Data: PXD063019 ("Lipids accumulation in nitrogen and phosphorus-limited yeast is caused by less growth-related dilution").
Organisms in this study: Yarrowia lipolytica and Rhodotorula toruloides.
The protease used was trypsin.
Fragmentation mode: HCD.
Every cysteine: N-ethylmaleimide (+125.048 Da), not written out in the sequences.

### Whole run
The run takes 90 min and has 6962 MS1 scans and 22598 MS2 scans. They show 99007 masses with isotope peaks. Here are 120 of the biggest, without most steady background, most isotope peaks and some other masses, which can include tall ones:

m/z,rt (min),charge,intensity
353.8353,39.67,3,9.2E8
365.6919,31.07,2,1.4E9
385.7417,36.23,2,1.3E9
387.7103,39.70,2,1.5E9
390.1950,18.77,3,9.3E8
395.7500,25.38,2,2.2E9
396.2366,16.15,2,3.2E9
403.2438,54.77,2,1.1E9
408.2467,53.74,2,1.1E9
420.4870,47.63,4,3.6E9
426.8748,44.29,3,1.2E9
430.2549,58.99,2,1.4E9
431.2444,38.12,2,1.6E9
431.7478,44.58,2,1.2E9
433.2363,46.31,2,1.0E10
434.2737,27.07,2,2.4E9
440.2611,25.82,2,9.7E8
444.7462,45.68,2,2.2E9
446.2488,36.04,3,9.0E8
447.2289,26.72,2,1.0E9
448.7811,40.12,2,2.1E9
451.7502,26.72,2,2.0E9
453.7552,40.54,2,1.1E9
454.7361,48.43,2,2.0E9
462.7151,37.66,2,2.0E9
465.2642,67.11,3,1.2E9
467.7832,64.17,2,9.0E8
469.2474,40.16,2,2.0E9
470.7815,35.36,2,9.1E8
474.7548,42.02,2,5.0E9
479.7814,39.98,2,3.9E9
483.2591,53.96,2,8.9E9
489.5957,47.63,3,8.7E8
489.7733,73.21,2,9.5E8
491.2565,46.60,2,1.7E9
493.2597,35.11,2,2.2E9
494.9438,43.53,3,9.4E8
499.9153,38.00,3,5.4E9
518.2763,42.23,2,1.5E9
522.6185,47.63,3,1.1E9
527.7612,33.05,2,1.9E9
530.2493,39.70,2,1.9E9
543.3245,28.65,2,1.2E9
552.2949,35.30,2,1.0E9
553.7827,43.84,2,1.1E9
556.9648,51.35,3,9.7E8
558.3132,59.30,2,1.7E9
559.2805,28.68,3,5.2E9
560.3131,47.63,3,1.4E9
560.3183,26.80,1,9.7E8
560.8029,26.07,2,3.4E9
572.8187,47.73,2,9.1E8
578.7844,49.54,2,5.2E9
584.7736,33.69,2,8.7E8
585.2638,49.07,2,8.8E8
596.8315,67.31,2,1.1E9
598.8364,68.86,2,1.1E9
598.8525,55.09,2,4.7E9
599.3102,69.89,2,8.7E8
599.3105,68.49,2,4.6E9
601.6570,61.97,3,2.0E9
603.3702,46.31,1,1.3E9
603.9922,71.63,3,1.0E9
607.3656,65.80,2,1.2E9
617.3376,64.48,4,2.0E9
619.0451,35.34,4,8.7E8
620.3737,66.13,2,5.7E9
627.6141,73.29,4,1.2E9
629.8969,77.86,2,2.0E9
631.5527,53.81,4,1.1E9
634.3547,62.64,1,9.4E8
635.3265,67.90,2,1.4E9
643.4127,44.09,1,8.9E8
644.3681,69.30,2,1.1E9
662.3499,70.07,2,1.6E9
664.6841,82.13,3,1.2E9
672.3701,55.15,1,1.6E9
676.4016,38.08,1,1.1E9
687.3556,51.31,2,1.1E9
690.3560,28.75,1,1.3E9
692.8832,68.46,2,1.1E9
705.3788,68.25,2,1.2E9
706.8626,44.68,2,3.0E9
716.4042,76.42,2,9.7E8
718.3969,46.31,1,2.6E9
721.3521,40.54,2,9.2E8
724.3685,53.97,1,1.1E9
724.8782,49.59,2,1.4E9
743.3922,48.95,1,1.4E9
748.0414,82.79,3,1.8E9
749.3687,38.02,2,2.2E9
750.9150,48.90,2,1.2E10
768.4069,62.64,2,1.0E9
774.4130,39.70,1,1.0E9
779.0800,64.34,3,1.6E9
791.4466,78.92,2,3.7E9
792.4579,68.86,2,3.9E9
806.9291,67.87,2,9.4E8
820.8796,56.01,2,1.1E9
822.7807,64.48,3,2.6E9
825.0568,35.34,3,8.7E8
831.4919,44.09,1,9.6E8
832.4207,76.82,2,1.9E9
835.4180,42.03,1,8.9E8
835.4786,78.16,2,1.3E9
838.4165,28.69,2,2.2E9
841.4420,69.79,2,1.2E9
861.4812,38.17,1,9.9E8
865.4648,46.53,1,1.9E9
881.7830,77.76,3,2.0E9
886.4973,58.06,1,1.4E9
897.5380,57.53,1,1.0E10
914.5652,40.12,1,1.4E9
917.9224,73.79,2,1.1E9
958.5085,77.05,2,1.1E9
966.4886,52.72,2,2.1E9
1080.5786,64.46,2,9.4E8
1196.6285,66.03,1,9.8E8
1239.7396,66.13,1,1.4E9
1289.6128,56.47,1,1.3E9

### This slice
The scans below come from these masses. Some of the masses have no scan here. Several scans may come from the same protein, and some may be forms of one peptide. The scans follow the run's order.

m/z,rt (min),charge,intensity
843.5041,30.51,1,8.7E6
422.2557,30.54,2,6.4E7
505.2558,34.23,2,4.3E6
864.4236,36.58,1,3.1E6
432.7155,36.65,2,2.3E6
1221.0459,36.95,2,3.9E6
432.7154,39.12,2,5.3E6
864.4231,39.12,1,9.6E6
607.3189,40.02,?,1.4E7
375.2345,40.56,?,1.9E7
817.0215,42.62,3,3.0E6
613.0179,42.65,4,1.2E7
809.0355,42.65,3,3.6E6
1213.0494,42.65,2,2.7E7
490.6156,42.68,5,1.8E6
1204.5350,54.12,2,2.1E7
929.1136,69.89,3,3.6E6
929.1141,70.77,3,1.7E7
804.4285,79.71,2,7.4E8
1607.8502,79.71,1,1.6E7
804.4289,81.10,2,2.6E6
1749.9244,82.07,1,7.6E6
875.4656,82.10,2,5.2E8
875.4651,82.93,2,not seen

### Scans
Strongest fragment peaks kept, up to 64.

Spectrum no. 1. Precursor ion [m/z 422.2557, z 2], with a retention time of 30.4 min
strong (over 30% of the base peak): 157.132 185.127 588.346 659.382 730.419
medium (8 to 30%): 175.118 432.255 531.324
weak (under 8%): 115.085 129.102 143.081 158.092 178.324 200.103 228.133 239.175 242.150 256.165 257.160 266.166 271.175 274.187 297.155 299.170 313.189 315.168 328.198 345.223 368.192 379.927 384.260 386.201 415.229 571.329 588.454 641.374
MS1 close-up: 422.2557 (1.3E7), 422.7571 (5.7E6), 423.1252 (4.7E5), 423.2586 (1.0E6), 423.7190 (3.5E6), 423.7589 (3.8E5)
Best hit: LAAGVSAVR
Probability correct: 99%
Fragment matches: 659.382 y(7), 157.132 a(2), 730.419 y(8), 588.346 y(6), 185.127 b(2), 432.255 y(4), 531.324 y(5), 175.118 y(1), 345.223 y(3), 257.160 y(2)-NH3, 115.085 internal-AA-CO, 256.165 b(3), 299.170 internal-AAGV, 641.374 y(7)-H2O, 143.081 internal-AA, 228.133 internal-AGV, 313.189 b(4), 415.229 y(4)-NH3, 266.166 y(5)(2+), 328.198 y(3)-NH3, 274.187 y(2), 200.103 internal-AAG, 158.092 y(1)-NH3, 315.168 internal-AGVS

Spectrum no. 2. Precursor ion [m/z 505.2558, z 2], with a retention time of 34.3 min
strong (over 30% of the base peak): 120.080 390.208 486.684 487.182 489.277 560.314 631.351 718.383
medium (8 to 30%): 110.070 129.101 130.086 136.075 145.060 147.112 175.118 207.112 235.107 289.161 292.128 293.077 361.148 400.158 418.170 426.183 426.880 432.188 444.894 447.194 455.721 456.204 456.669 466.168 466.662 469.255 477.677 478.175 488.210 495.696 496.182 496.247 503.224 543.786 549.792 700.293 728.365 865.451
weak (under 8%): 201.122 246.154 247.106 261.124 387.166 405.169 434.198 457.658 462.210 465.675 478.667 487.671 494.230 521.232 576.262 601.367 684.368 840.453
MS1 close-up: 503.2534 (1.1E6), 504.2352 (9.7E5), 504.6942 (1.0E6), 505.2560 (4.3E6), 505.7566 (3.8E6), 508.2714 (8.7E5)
Best hit: SGFSAAVTGGR
Probability correct: 99%
Fragment matches: 718.383 y(8), 560.314 y(6), 120.080 Imm-F, 631.351 y(7), 489.277 y(5), 390.208 y(4), 292.128 b(3), 289.161 y(3), 432.188 b(5)-H2O, 175.118 y(1), 503.224 b(6)-H2O, 865.451 y(9), 496.247 precursor-H2O(2+), 361.148 b(4)-H2O, 235.107 internal-FS, 145.060 b(2), 207.112 internal-FS-CO, 521.232 b(6), 201.122 internal-VT

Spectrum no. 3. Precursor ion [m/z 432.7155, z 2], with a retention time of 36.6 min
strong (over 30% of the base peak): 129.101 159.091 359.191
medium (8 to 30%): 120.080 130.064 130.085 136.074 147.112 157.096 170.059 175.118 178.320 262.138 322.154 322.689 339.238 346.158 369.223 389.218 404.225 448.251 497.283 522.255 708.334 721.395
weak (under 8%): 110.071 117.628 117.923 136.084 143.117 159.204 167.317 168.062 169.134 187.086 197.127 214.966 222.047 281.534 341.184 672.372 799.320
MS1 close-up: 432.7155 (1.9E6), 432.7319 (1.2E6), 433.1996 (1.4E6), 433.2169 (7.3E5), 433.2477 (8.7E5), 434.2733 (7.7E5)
Best hit: GVWYPDK
Probability correct: 90%
Fragment matches: 129.101 a(2), 359.191 y(3), 159.091 Imm-W, 708.334 y(5), 346.158 y(5)-NH3(2+), 522.255 y(4), 147.112 y(1), 136.074 Imm-Y, 262.138 y(2), 157.096 b(2), 130.085 y(1)-NH3, 341.184 y(3)-H2O

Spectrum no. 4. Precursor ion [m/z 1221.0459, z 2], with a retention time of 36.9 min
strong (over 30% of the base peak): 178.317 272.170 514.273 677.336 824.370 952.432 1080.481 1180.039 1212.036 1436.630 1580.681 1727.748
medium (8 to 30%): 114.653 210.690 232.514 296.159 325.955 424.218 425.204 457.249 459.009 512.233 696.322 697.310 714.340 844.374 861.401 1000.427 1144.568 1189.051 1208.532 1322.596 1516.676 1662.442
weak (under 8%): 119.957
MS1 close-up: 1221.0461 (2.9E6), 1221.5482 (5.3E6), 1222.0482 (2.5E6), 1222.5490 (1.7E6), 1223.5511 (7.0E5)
Best hit: QALESGQFGSGGNQQQM[+15.9949]YGGQPR
Probability correct: 99%
Fragment matches: 272.170 y(2), 1212.036 precursor-H2O(2+), 1580.681 y(15), 514.273 y(5), 1436.630 y(13), 677.336 y(6), 1727.748 y(16), 824.370 y(7), 1080.481 y(9), 952.432 y(8), 1516.676 y(15)-CH4SO, 697.310 b(7)-NH3, 1208.532 y(10), 861.401 b(8), 714.340 b(7), 1189.051 precursor-CH4SO(2+), 696.322 b(7)-H2O, 512.233 b(5)-NH3, 457.249 y(4), 1322.596 y(11), 296.159 b(3)-NH3, 425.204 b(4)-NH3, 844.374 b(8)-NH3, 1000.427 y(19)(2+), 424.218 b(4)-H2O

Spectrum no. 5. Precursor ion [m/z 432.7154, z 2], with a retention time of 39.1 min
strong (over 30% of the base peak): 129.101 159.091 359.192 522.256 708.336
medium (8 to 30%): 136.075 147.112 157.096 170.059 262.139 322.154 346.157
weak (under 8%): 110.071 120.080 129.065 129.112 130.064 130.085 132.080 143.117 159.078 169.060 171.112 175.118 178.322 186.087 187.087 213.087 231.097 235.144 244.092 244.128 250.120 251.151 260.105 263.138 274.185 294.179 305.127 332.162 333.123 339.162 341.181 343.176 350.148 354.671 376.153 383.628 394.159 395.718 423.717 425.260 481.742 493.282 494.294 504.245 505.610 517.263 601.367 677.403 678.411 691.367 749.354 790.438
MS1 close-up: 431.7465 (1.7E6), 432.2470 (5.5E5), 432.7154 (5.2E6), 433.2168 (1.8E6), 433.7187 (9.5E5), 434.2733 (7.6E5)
Same precursor as scan 3, but 3 min later. The peaks in common include scan 3's b(2), y(1), y(2), y(3), y(4) and y(5).
Best hit: GVWYPDK
Probability correct: 85%
Fragment matches: 359.192 y(3), 129.101 a(2), 708.336 y(5), 159.091 Imm-W, 522.256 y(4), 346.157 y(5)-NH3(2+), 136.075 Imm-Y, 322.154 internal-WY-CO, 147.112 y(1), 157.096 b(2), 262.139 y(2), 341.181 y(3)-H2O, 213.087 internal-PD, 354.671 y(5)(2+), 130.085 y(1)-NH3, 504.245 y(4)-H2O, 350.148 internal-WY, 343.176 b(3), 244.128 y(2)-H2O

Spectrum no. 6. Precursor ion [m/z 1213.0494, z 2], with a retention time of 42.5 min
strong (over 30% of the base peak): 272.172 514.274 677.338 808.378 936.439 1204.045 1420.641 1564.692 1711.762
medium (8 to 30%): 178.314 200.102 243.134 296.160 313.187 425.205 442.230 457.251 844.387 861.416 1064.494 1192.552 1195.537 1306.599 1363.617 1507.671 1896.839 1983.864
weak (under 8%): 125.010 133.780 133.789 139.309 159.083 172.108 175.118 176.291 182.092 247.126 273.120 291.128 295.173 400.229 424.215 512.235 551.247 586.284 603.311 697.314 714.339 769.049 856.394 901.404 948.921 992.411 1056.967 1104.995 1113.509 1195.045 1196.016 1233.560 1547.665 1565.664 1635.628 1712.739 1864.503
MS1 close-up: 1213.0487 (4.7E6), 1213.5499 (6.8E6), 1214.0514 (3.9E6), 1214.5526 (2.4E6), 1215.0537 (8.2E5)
Against scan 4, the neutral mass is about 15.99 Da lighter. Shared peaks include that scan's b(7), b(8), y(2), y(4), y(5) and y(6). Shifted by that mass: that scan's y(7) to 808.378, y(8) to 936.439, y(9) to 1064.494, y(10) to 1192.552, y(11) to 1306.599.
Best hit: QALESGQFGSGGNQQQMYGGQPR
Probability correct: 99%
Fragment matches: 1204.045 precursor-H2O(2+), 1564.692 y(15), 272.172 y(2), 514.274 y(5), 1711.762 y(16), 677.338 y(6), 1420.641 y(13), 936.439 y(8), 808.378 y(7), 1064.494 y(9), 1507.671 y(14), 1363.617 y(12), 457.251 y(4), 313.187 b(3), 1192.552 y(10), 844.387 b(8)-NH3, 861.416 b(8), 425.205 b(4)-NH3, 1306.599 y(11), 1896.839 y(18), 296.160 b(3)-NH3, 1983.864 y(19), 243.134 internal-LE, 442.230 b(4), 200.102 b(2), 400.229 y(3), 586.284 b(6), 714.339 b(7), 697.314 b(7)-NH3, 175.118 y(1), 424.215 b(4)-H2O, 1104.995 y(21)-NH3(2+), 1056.967 y(20)(2+), 901.404 b(9)-NH3, 512.235 b(5)-NH3, 1113.509 y(21)(2+), 1233.560 b(13), 1547.665 y(15)-NH3, 172.108 a(2), 182.092 b(2)-H2O, 948.921 y(18)(2+), 295.173 b(3)-H2O, 273.120 internal-SGQ

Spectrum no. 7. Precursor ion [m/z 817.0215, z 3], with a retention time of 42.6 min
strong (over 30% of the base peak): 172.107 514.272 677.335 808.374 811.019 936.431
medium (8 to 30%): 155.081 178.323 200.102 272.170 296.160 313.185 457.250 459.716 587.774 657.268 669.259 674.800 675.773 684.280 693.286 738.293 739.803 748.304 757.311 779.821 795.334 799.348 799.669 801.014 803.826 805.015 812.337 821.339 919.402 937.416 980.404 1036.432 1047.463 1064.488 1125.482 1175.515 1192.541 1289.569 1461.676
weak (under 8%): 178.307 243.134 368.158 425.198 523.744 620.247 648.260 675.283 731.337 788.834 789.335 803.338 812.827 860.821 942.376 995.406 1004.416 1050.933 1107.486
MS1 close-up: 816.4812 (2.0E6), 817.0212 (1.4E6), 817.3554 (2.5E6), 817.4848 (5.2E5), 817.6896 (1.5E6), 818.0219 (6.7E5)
Relative to scan 6, the neutral mass is about 23.96 Da heavier. Recurring here: scan 6's y(2), y(4), y(5), y(6), y(7), y(8), y(9) and y(10). Shifted by that mass, divided by the ion's charge: that scan's b(7) to 738.293, y(21)(2+) to 1125.482.
Best hit: QALESGQFGSGGNQQQMYGGQPR plus an aluminium ion in place of three protons (+23.958 Da), site not determined
Probability correct: 90%
Fragment matches: 677.335 y(6), 808.374 y(7), 514.272 y(5), 936.431 y(8), 811.019 precursor-H2O(3+), 172.107 a(2), 1064.488 y(9), 272.170 y(2), 1289.569 y(11)-NH3, 919.402 y(8)-NH3, 738.293 b(7), 1175.515 y(10)-NH3, 200.102 b(2), 457.250 y(4), 1047.463 y(9)-NH3, 313.185 b(3), 1192.541 y(10), 1125.482 y(21)(2+), 296.160 b(3)-NH3, 942.376 b(9)

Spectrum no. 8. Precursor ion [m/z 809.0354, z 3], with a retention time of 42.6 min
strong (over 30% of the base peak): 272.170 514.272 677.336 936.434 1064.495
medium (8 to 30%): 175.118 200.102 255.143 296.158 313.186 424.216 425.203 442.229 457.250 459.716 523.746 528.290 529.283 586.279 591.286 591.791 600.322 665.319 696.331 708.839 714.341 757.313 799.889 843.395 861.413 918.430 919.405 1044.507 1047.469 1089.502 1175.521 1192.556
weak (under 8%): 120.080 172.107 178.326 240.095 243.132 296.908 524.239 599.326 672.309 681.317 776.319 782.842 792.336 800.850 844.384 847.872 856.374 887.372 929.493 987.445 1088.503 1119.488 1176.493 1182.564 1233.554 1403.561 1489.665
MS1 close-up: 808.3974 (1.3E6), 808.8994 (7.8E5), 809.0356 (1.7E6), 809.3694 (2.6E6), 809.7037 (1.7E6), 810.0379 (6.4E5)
Same neutral mass as scan 6, at another charge and at about the same time. The peaks in common include scan 6's y(1), y(2), y(4), y(5), y(6), y(8), y(9) and y(10).
Best hit: QALESGQFGSGGNQQQMYGGQPR
Probability correct: 99%
Fragment matches: 677.336 y(6), 514.272 y(5), 936.434 y(8), 272.170 y(2), 1064.495 y(9), 457.250 y(4), 714.341 b(7), 313.186 b(3), 918.430 b(9), 696.331 b(7)-H2O, 296.158 b(3)-NH3, 1047.469 y(9)-NH3, 843.395 b(8)-H2O, 424.216 b(4)-H2O, 861.413 b(8), 175.118 y(1), 200.102 b(2), 919.405 y(8)-NH3, 1175.521 y(10)-NH3, 442.229 b(4), 425.203 b(4)-NH3, 1192.556 y(10), 255.143 y(2)-NH3, 586.279 b(6), 987.445 b(10)-H2O, 844.384 b(8)-NH3, 782.842 y(15)(2+), 243.132 internal-LE, 1233.554 b(13), 524.239 y(9)-NH3(2+), 847.872 y(16)-NH3(2+), 172.107 a(2), 856.374 y(16)(2+), 120.080 Imm-F, 1489.665 b(15), 1119.488 b(12)

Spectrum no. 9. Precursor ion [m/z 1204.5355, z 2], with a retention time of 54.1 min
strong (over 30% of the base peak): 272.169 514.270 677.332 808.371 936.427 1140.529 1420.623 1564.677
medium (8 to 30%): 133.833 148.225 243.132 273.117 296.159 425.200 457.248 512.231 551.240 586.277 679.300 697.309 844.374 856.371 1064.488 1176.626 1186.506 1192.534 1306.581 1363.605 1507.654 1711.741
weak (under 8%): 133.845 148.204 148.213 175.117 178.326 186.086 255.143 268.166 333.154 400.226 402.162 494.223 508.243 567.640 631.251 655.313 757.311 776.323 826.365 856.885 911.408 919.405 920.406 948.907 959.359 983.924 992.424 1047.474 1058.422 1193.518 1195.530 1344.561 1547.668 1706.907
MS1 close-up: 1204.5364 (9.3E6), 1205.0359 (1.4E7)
Against scan 6, this peptide measures about 17.03 Da lighter. Recurring here: scan 6's y(10), y(11), y(12), y(13), y(14), y(15), y(16) and y(18)(2+). Shifted by that mass: that scan's b(3) to 296.159, b(4) to 425.200, b(7) to 697.309, b(8) to 844.374.
Best hit: [-17.0265]-QALESGQFGSGGNQQQMYGGQPR
Probability correct: 99%
Fragment matches: 272.169 y(2), 514.270 y(5), 1564.677 y(15), 677.332 y(6), 808.371 y(7), 936.427 y(8), 1420.623 y(13), 1711.741 y(16), 844.374 b(8), 425.200 b(4), 1064.488 y(9), 1363.605 y(12), 1507.654 y(14), 1192.534 y(10), 296.159 b(3), 697.309 b(7), 457.248 y(4), 512.231 b(5), 1306.581 y(11), 551.240 b(6)-H2O, 243.132 internal-LE, 856.371 y(16)(2+), 679.300 b(7)-H2O, 273.117 internal-SGQ, 983.924 y(19)-NH3(2+), 400.226 y(3), 255.143 y(2)-NH3, 920.406 y(17)(2+), 1344.561 b(14), 175.117 y(1), 948.907 y(18)(2+), 494.223 b(5)-H2O, 911.408 y(17)-H2O(2+), 1547.668 y(15)-NH3, 186.086 internal-GQ, 268.166 a(3), 333.154 internal-GQF, 992.424 y(19)(2+), 826.365 b(8)-H2O, 1195.530 precursor-H2O(2+), 919.405 y(8)-NH3

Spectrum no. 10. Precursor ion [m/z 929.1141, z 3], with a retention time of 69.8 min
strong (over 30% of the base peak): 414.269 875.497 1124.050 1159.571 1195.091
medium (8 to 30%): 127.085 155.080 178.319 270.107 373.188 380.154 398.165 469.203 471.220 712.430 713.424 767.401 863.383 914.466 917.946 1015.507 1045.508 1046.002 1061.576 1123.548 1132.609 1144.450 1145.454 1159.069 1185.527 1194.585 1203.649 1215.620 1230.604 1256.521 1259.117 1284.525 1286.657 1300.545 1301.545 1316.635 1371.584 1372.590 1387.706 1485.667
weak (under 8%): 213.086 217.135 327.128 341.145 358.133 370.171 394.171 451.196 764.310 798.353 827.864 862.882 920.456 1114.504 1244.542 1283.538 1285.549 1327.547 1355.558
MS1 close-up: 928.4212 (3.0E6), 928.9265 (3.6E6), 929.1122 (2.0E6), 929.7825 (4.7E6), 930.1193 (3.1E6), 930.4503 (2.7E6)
Best hit: GPN[+0.9840]GAAAGVGAQHSQDYAAWYGQIPGLK
Probability correct: 90%
Fragment matches: 414.269 y(4), 1159.571 y(22)(2+) iso1, 1124.050 y(21)(2+) iso1, 875.497 y(8), 1123.548 y(21)(2+), 270.107 b(3), 712.430 y(7), 1046.002 y(19)(2+) iso1, 1132.609 y(10), 1061.576 y(9), 1159.069 y(22)(2+), 1194.585 y(23)(2+), 469.203 b(6), 127.085 a(2), 155.080 b(2), 1203.649 y(11), 398.165 b(5), 1045.508 y(19)(2+), 863.383 b(19)(2+) iso1, 380.154 b(5)-H2O, 862.882 b(19)(2+), 327.128 b(4), 451.196 b(6)-H2O, 341.145 internal-PN[+0.9840]GA, 370.171 a(5)

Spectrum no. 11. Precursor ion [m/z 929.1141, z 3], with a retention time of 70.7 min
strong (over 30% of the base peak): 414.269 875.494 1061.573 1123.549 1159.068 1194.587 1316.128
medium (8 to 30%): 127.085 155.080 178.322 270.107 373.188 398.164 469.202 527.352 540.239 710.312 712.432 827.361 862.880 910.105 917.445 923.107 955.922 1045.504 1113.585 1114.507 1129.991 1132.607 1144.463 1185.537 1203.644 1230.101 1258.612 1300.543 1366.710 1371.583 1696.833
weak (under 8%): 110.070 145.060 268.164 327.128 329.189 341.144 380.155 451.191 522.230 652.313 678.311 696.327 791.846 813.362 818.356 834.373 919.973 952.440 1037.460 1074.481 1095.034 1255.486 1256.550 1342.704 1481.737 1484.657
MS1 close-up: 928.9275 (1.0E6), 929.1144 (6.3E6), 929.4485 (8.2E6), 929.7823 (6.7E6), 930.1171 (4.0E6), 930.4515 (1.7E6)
Same precursor as scan 10. Recurring here: scan 10's y(8), y(9), y(10), y(11), y(19)(2+), y(21)(2+), y(22)(2+) and y(23)(2+).
Best hit: GPN[+0.9840]GAAAGVGAQHSQDYAAWYGQIPGLK
Probability correct: 99%
Fragment matches: 414.269 y(4), 1159.068 y(22)(2+), 1123.549 y(21)(2+), 1194.587 y(23)(2+), 875.494 y(8), 1316.128 y(26)(2+), 1061.573 y(9), 1132.607 y(10), 712.432 y(7), 1045.504 y(19)(2+), 1230.101 y(24)(2+), 270.107 b(3), 127.085 a(2), 862.880 b(19)(2+), 1203.644 y(11), 469.202 b(6), 910.105 y(27)(3+), 827.361 b(18)(2+), 917.445 y(16)(2+), 1366.710 y(12), 155.080 b(2), 398.164 b(5), 923.107 precursor-H2O(3+), 955.922 b(20)(2+), 1258.612 y(25)(2+), 1696.833 y(15), 527.352 y(5), 540.239 b(7), 1129.991 b(23)(2+), 710.312 b(16)(2+), 791.846 b(17)(2+), 1037.460 b(21)(2+), 380.155 b(5)-H2O, 1095.034 y(20)(2+), 451.191 b(6)-H2O, 327.128 b(4), 1481.737 y(13), 522.230 b(7)-H2O, 696.327 b(9), 268.164 internal-IPG, 952.440 b(12), 678.311 b(9)-H2O, 110.070 Imm-H, 818.356 b(18)-H2O(2+), 341.144 internal-PN[+0.9840]GA

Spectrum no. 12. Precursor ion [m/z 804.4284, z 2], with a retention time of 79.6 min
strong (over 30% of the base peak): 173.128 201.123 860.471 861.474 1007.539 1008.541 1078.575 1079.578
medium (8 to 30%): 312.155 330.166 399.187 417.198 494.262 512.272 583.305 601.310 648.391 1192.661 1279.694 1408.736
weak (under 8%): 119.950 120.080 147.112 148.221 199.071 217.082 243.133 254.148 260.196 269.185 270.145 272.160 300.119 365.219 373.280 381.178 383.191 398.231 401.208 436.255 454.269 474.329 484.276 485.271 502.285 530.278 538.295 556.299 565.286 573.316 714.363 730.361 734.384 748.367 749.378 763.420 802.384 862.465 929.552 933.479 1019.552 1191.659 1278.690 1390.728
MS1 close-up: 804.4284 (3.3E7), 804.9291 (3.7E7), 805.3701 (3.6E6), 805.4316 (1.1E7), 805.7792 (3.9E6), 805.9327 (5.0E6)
Best hit: SLESLAFPDSSTILK
Probability correct: 99%
Fragment matches: 861.474 y(8) iso1, 860.471 y(8), 173.128 a(2), 1007.539 y(9), 1078.575 y(10), 201.123 b(2), 330.166 b(3), 399.187 b(4)-H2O, 583.305 b(6)-H2O, 512.272 b(5)-H2O, 312.155 b(3)-H2O, 417.198 b(4), 648.391 y(6), 502.285 a(5), 1278.690 y(12), 199.071 internal-ES-H2O, 530.278 b(5), 1191.659 y(11), 272.160 internal-SLA, 217.082 internal-ES, 260.196 y(2), 243.133 internal-LE, 300.119 internal-PDS, 763.420 y(7), 147.112 y(1), 254.148 internal-SLA-H2O, 373.280 y(3), 120.080 Imm-F, 474.329 y(4)

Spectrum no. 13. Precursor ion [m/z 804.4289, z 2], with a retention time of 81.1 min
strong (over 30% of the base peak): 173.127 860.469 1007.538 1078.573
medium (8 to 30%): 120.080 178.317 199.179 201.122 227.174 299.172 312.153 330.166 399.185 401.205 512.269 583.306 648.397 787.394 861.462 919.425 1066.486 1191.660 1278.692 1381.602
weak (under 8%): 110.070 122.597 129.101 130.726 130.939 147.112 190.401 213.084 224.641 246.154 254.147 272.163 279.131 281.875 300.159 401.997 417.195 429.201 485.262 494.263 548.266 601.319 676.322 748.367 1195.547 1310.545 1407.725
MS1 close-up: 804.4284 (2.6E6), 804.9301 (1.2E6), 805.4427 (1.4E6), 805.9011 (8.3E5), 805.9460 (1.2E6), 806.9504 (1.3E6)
The same precursor as scan 12, but 2 min later. The peaks in common include that scan's b(4), y(1), y(6), y(8), y(9), y(10), y(11) and y(12).
Best hit: SLESLAFPDSSTILK
Probability correct: 99%
Fragment matches: 860.469 y(8), 1007.538 y(9), 1078.573 y(10), 173.127 a(2), 1278.692 y(12), 201.122 b(2), 399.185 b(4)-H2O, 1191.660 y(11), 512.269 b(5)-H2O, 583.306 b(6)-H2O, 330.166 b(3), 199.179 internal-IL-CO, 120.080 Imm-F, 227.174 internal-IL, 648.397 y(6), 312.153 b(3)-H2O, 401.205 internal-ESLA, 1407.725 y(13), 417.195 b(4), 147.112 y(1), 601.319 b(6), 129.101 y(1)-H2O

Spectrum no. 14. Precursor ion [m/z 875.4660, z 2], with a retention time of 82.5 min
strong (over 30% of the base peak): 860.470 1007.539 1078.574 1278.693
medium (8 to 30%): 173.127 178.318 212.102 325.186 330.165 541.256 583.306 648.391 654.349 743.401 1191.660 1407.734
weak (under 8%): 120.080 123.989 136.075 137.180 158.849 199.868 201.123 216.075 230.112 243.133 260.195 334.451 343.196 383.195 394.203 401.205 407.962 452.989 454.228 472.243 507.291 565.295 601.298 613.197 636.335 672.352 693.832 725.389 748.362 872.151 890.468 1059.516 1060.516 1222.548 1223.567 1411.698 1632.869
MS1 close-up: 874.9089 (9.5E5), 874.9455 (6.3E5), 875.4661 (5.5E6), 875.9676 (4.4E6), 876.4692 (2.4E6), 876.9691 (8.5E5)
Relative to scan 13, this peptide measures about 142.07 Da heavier. Recurring here: that scan's y(6), y(8), y(9), y(10), y(11), y(12) and y(13). Shifted by that mass: that scan's b(2) to 343.196 (b(4) here), b(3) to 472.243 (b(5) here), b(6) to 743.401 (b(8) here).
Best hit: AASLESLAFPDSSTILK
Probability correct: 99%
Fragment matches: 860.470 y(8), 1078.574 y(10), 1007.539 y(9), 1278.693 y(12), 1191.660 y(11), 1407.734 y(13), 325.186 b(4)-H2O, 212.102 b(3)-H2O, 541.256 b(6)-H2O, 648.391 y(6), 173.127 internal-SL-CO, 743.401 b(8), 330.165 internal-SLE, 654.349 b(7)-H2O, 725.389 b(8)-H2O, 201.123 internal-SL, 230.112 b(3), 401.205 internal-ASLE, 454.228 b(5)-H2O, 472.243 b(5), 672.352 b(7), 343.196 b(4), 890.468 b(9), 260.195 y(2), 243.133 internal-LE, 120.080 Imm-F

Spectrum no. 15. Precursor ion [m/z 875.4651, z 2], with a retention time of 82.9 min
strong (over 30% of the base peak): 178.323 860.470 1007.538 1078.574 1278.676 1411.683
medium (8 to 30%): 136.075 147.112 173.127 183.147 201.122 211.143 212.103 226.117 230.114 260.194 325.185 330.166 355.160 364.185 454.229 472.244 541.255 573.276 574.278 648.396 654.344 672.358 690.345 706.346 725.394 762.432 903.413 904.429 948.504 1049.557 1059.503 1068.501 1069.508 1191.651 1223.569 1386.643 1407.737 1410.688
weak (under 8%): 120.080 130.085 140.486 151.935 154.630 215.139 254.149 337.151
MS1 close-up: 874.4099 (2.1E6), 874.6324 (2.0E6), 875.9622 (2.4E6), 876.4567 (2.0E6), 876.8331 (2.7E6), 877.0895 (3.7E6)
Same precursor as scan 14 and at about the same time. Recurring here: scan 14's y(2), y(6), y(8), y(9), y(10), y(11), y(12) and y(13).
Best hit: AASLESLAFPDSSTILK
Probability correct: 99%
Fragment matches: 860.470 y(8), 1078.574 y(10), 1278.676 y(12), 1007.538 y(9), 1191.651 y(11), 1407.737 y(13), 325.185 b(4)-H2O, 201.122 internal-SL, 454.229 b(5)-H2O, 472.244 b(5), 230.114 b(3), 260.194 y(2), 654.344 b(7)-H2O, 173.127 internal-SL-CO, 541.255 b(6)-H2O, 648.396 y(6), 672.358 b(7), 212.103 b(3)-H2O, 330.166 internal-SLE, 725.394 b(8)-H2O, 147.112 y(1), 120.080 Imm-F, 215.139 internal-TI, 130.085 y(1)-NH3

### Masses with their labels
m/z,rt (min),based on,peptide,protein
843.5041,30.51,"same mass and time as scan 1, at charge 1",LAAGVSAVR,BY PROTMAP: gi|472580302|gb|EMS18118.1| KH domain protein [Rhodosporidium toruloides NP11] gi|647394248|emb|CDR35476.1| RHTO0S01e00100g1_1 [Rhodosporidium toruloides] (A0A0K3CL08)
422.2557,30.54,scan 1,LAAGVSAVR,BY PROTMAP: gi|472580302|gb|EMS18118.1| KH domain protein [Rhodosporidium toruloides NP11] gi|647394248|emb|CDR35476.1| RHTO0S01e00100g1_1 [Rhodosporidium toruloides] (A0A0K3CL08)
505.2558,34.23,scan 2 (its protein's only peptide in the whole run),SGFSAAVTGGR,DHHC palmitoyltransferase-domain containing protein (A0A2S9ZWZ6) (rests on one peptide)
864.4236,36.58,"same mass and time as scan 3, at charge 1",GVWYPDK,BY PROTMAP: gi|472580302|gb|EMS18118.1| KH domain protein [Rhodosporidium toruloides NP11] gi|647394248|emb|CDR35476.1| RHTO0S01e00100g1_1 [Rhodosporidium toruloides] (A0A0K3CL08)
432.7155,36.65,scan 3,GVWYPDK,BY PROTMAP: gi|472580302|gb|EMS18118.1| KH domain protein [Rhodosporidium toruloides NP11] gi|647394248|emb|CDR35476.1| RHTO0S01e00100g1_1 [Rhodosporidium toruloides] (A0A0K3CL08)
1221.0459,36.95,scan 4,QALESGQFGSGGNQQQM[+15.9949]YGGQPR,BY PROTMAP: gi|472580302|gb|EMS18118.1| KH domain protein [Rhodosporidium toruloides NP11] gi|647394248|emb|CDR35476.1| RHTO0S01e00100g1_1 [Rhodosporidium toruloides] (A0A0K3CL08)
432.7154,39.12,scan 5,GVWYPDK,BY PROTMAP: gi|472580302|gb|EMS18118.1| KH domain protein [Rhodosporidium toruloides NP11] gi|647394248|emb|CDR35476.1| RHTO0S01e00100g1_1 [Rhodosporidium toruloides] (A0A0K3CL08)
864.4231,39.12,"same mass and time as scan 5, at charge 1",GVWYPDK,BY PROTMAP: gi|472580302|gb|EMS18118.1| KH domain protein [Rhodosporidium toruloides NP11] gi|647394248|emb|CDR35476.1| RHTO0S01e00100g1_1 [Rhodosporidium toruloides] (A0A0K3CL08)
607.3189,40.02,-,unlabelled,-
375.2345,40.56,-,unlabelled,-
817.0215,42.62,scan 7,QALESGQFGSGGNQQQMYGGQPR + an aluminium ion in place of three protons (+23.958 Da) (site open),BY PROTMAP: gi|472580302|gb|EMS18118.1| KH domain protein [Rhodosporidium toruloides NP11] gi|647394248|emb|CDR35476.1| RHTO0S01e00100g1_1 [Rhodosporidium toruloides] (A0A0K3CL08)
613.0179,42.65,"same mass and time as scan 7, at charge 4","QALESGQFGSGGNQQQMYGGQPR and an aluminium ion in place of three protons (+23.958 Da), position not fixed by the fragments",BY PROTMAP: gi|472580302|gb|EMS18118.1| KH domain protein [Rhodosporidium toruloides NP11] gi|647394248|emb|CDR35476.1| RHTO0S01e00100g1_1 [Rhodosporidium toruloides] (A0A0K3CL08)
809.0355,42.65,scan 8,QALESGQFGSGGNQQQMYGGQPR,BY PROTMAP: gi|472580302|gb|EMS18118.1| KH domain protein [Rhodosporidium toruloides NP11] gi|647394248|emb|CDR35476.1| RHTO0S01e00100g1_1 [Rhodosporidium toruloides] (A0A0K3CL08)
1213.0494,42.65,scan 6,QALESGQFGSGGNQQQMYGGQPR,BY PROTMAP: gi|472580302|gb|EMS18118.1| KH domain protein [Rhodosporidium toruloides NP11] gi|647394248|emb|CDR35476.1| RHTO0S01e00100g1_1 [Rhodosporidium toruloides] (A0A0K3CL08)
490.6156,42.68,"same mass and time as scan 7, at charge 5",QALESGQFGSGGNQQQMYGGQPR with an aluminium ion in place of three protons (+23.958 Da) (unlocalised),BY PROTMAP: gi|472580302|gb|EMS18118.1| KH domain protein [Rhodosporidium toruloides NP11] gi|647394248|emb|CDR35476.1| RHTO0S01e00100g1_1 [Rhodosporidium toruloides] (A0A0K3CL08)
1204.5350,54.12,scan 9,[-17.0265]-QALESGQFGSGGNQQQMYGGQPR,BY PROTMAP: gi|472580302|gb|EMS18118.1| KH domain protein [Rhodosporidium toruloides NP11] gi|647394248|emb|CDR35476.1| RHTO0S01e00100g1_1 [Rhodosporidium toruloides] (A0A0K3CL08)
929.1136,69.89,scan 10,GPN[+0.9840]GAAAGVGAQHSQDYAAWYGQIPGLK,Pyruvate dehydrogenase E1 component subunit beta (A0A061AJ92)
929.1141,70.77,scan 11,GPN[+0.9840]GAAAGVGAQHSQDYAAWYGQIPGLK,Pyruvate dehydrogenase E1 component subunit beta (A0A061AJ92)
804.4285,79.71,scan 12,SLESLAFPDSSTILK,Pyruvate dehydrogenase E1 component subunit beta (A0A061AJ92)
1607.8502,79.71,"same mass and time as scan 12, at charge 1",SLESLAFPDSSTILK,Pyruvate dehydrogenase E1 component subunit beta (A0A061AJ92)
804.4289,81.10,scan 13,SLESLAFPDSSTILK,Pyruvate dehydrogenase E1 component subunit beta (A0A061AJ92)
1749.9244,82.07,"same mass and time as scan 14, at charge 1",AASLESLAFPDSSTILK,Pyruvate dehydrogenase E1 component subunit beta (A0A061AJ92)
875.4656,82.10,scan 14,AASLESLAFPDSSTILK,Pyruvate dehydrogenase E1 component subunit beta (A0A061AJ92)
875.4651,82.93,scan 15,AASLESLAFPDSSTILK,Pyruvate dehydrogenase E1 component subunit beta (A0A061AJ92)

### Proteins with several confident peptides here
- Scans 1, 3, 4, 5, 6, 7, 8 and 9: 3 peptides of BY PROTMAP: gi|472580302|gb|EMS18118.1| KH domain protein [Rhodosporidium toruloides NP11] gi|647394248|emb|CDR35476.1| RHTO0S01e00100g1_1 [Rhodosporidium toruloides] (FGENESH: predicted gene_10.341, A0A0K3CL08). These scans cover residues 148-154, 176-184 and 315-337 of its 475 residues.
- Scans 10, 11, 12, 13, 14 and 15: 3 peptides of Pyruvate dehydrogenase E1 component subunit beta (RHTO0S_02e11936g, A0A061AJ92). These scans cover residues 189-216 and 379-395 of its 404 residues.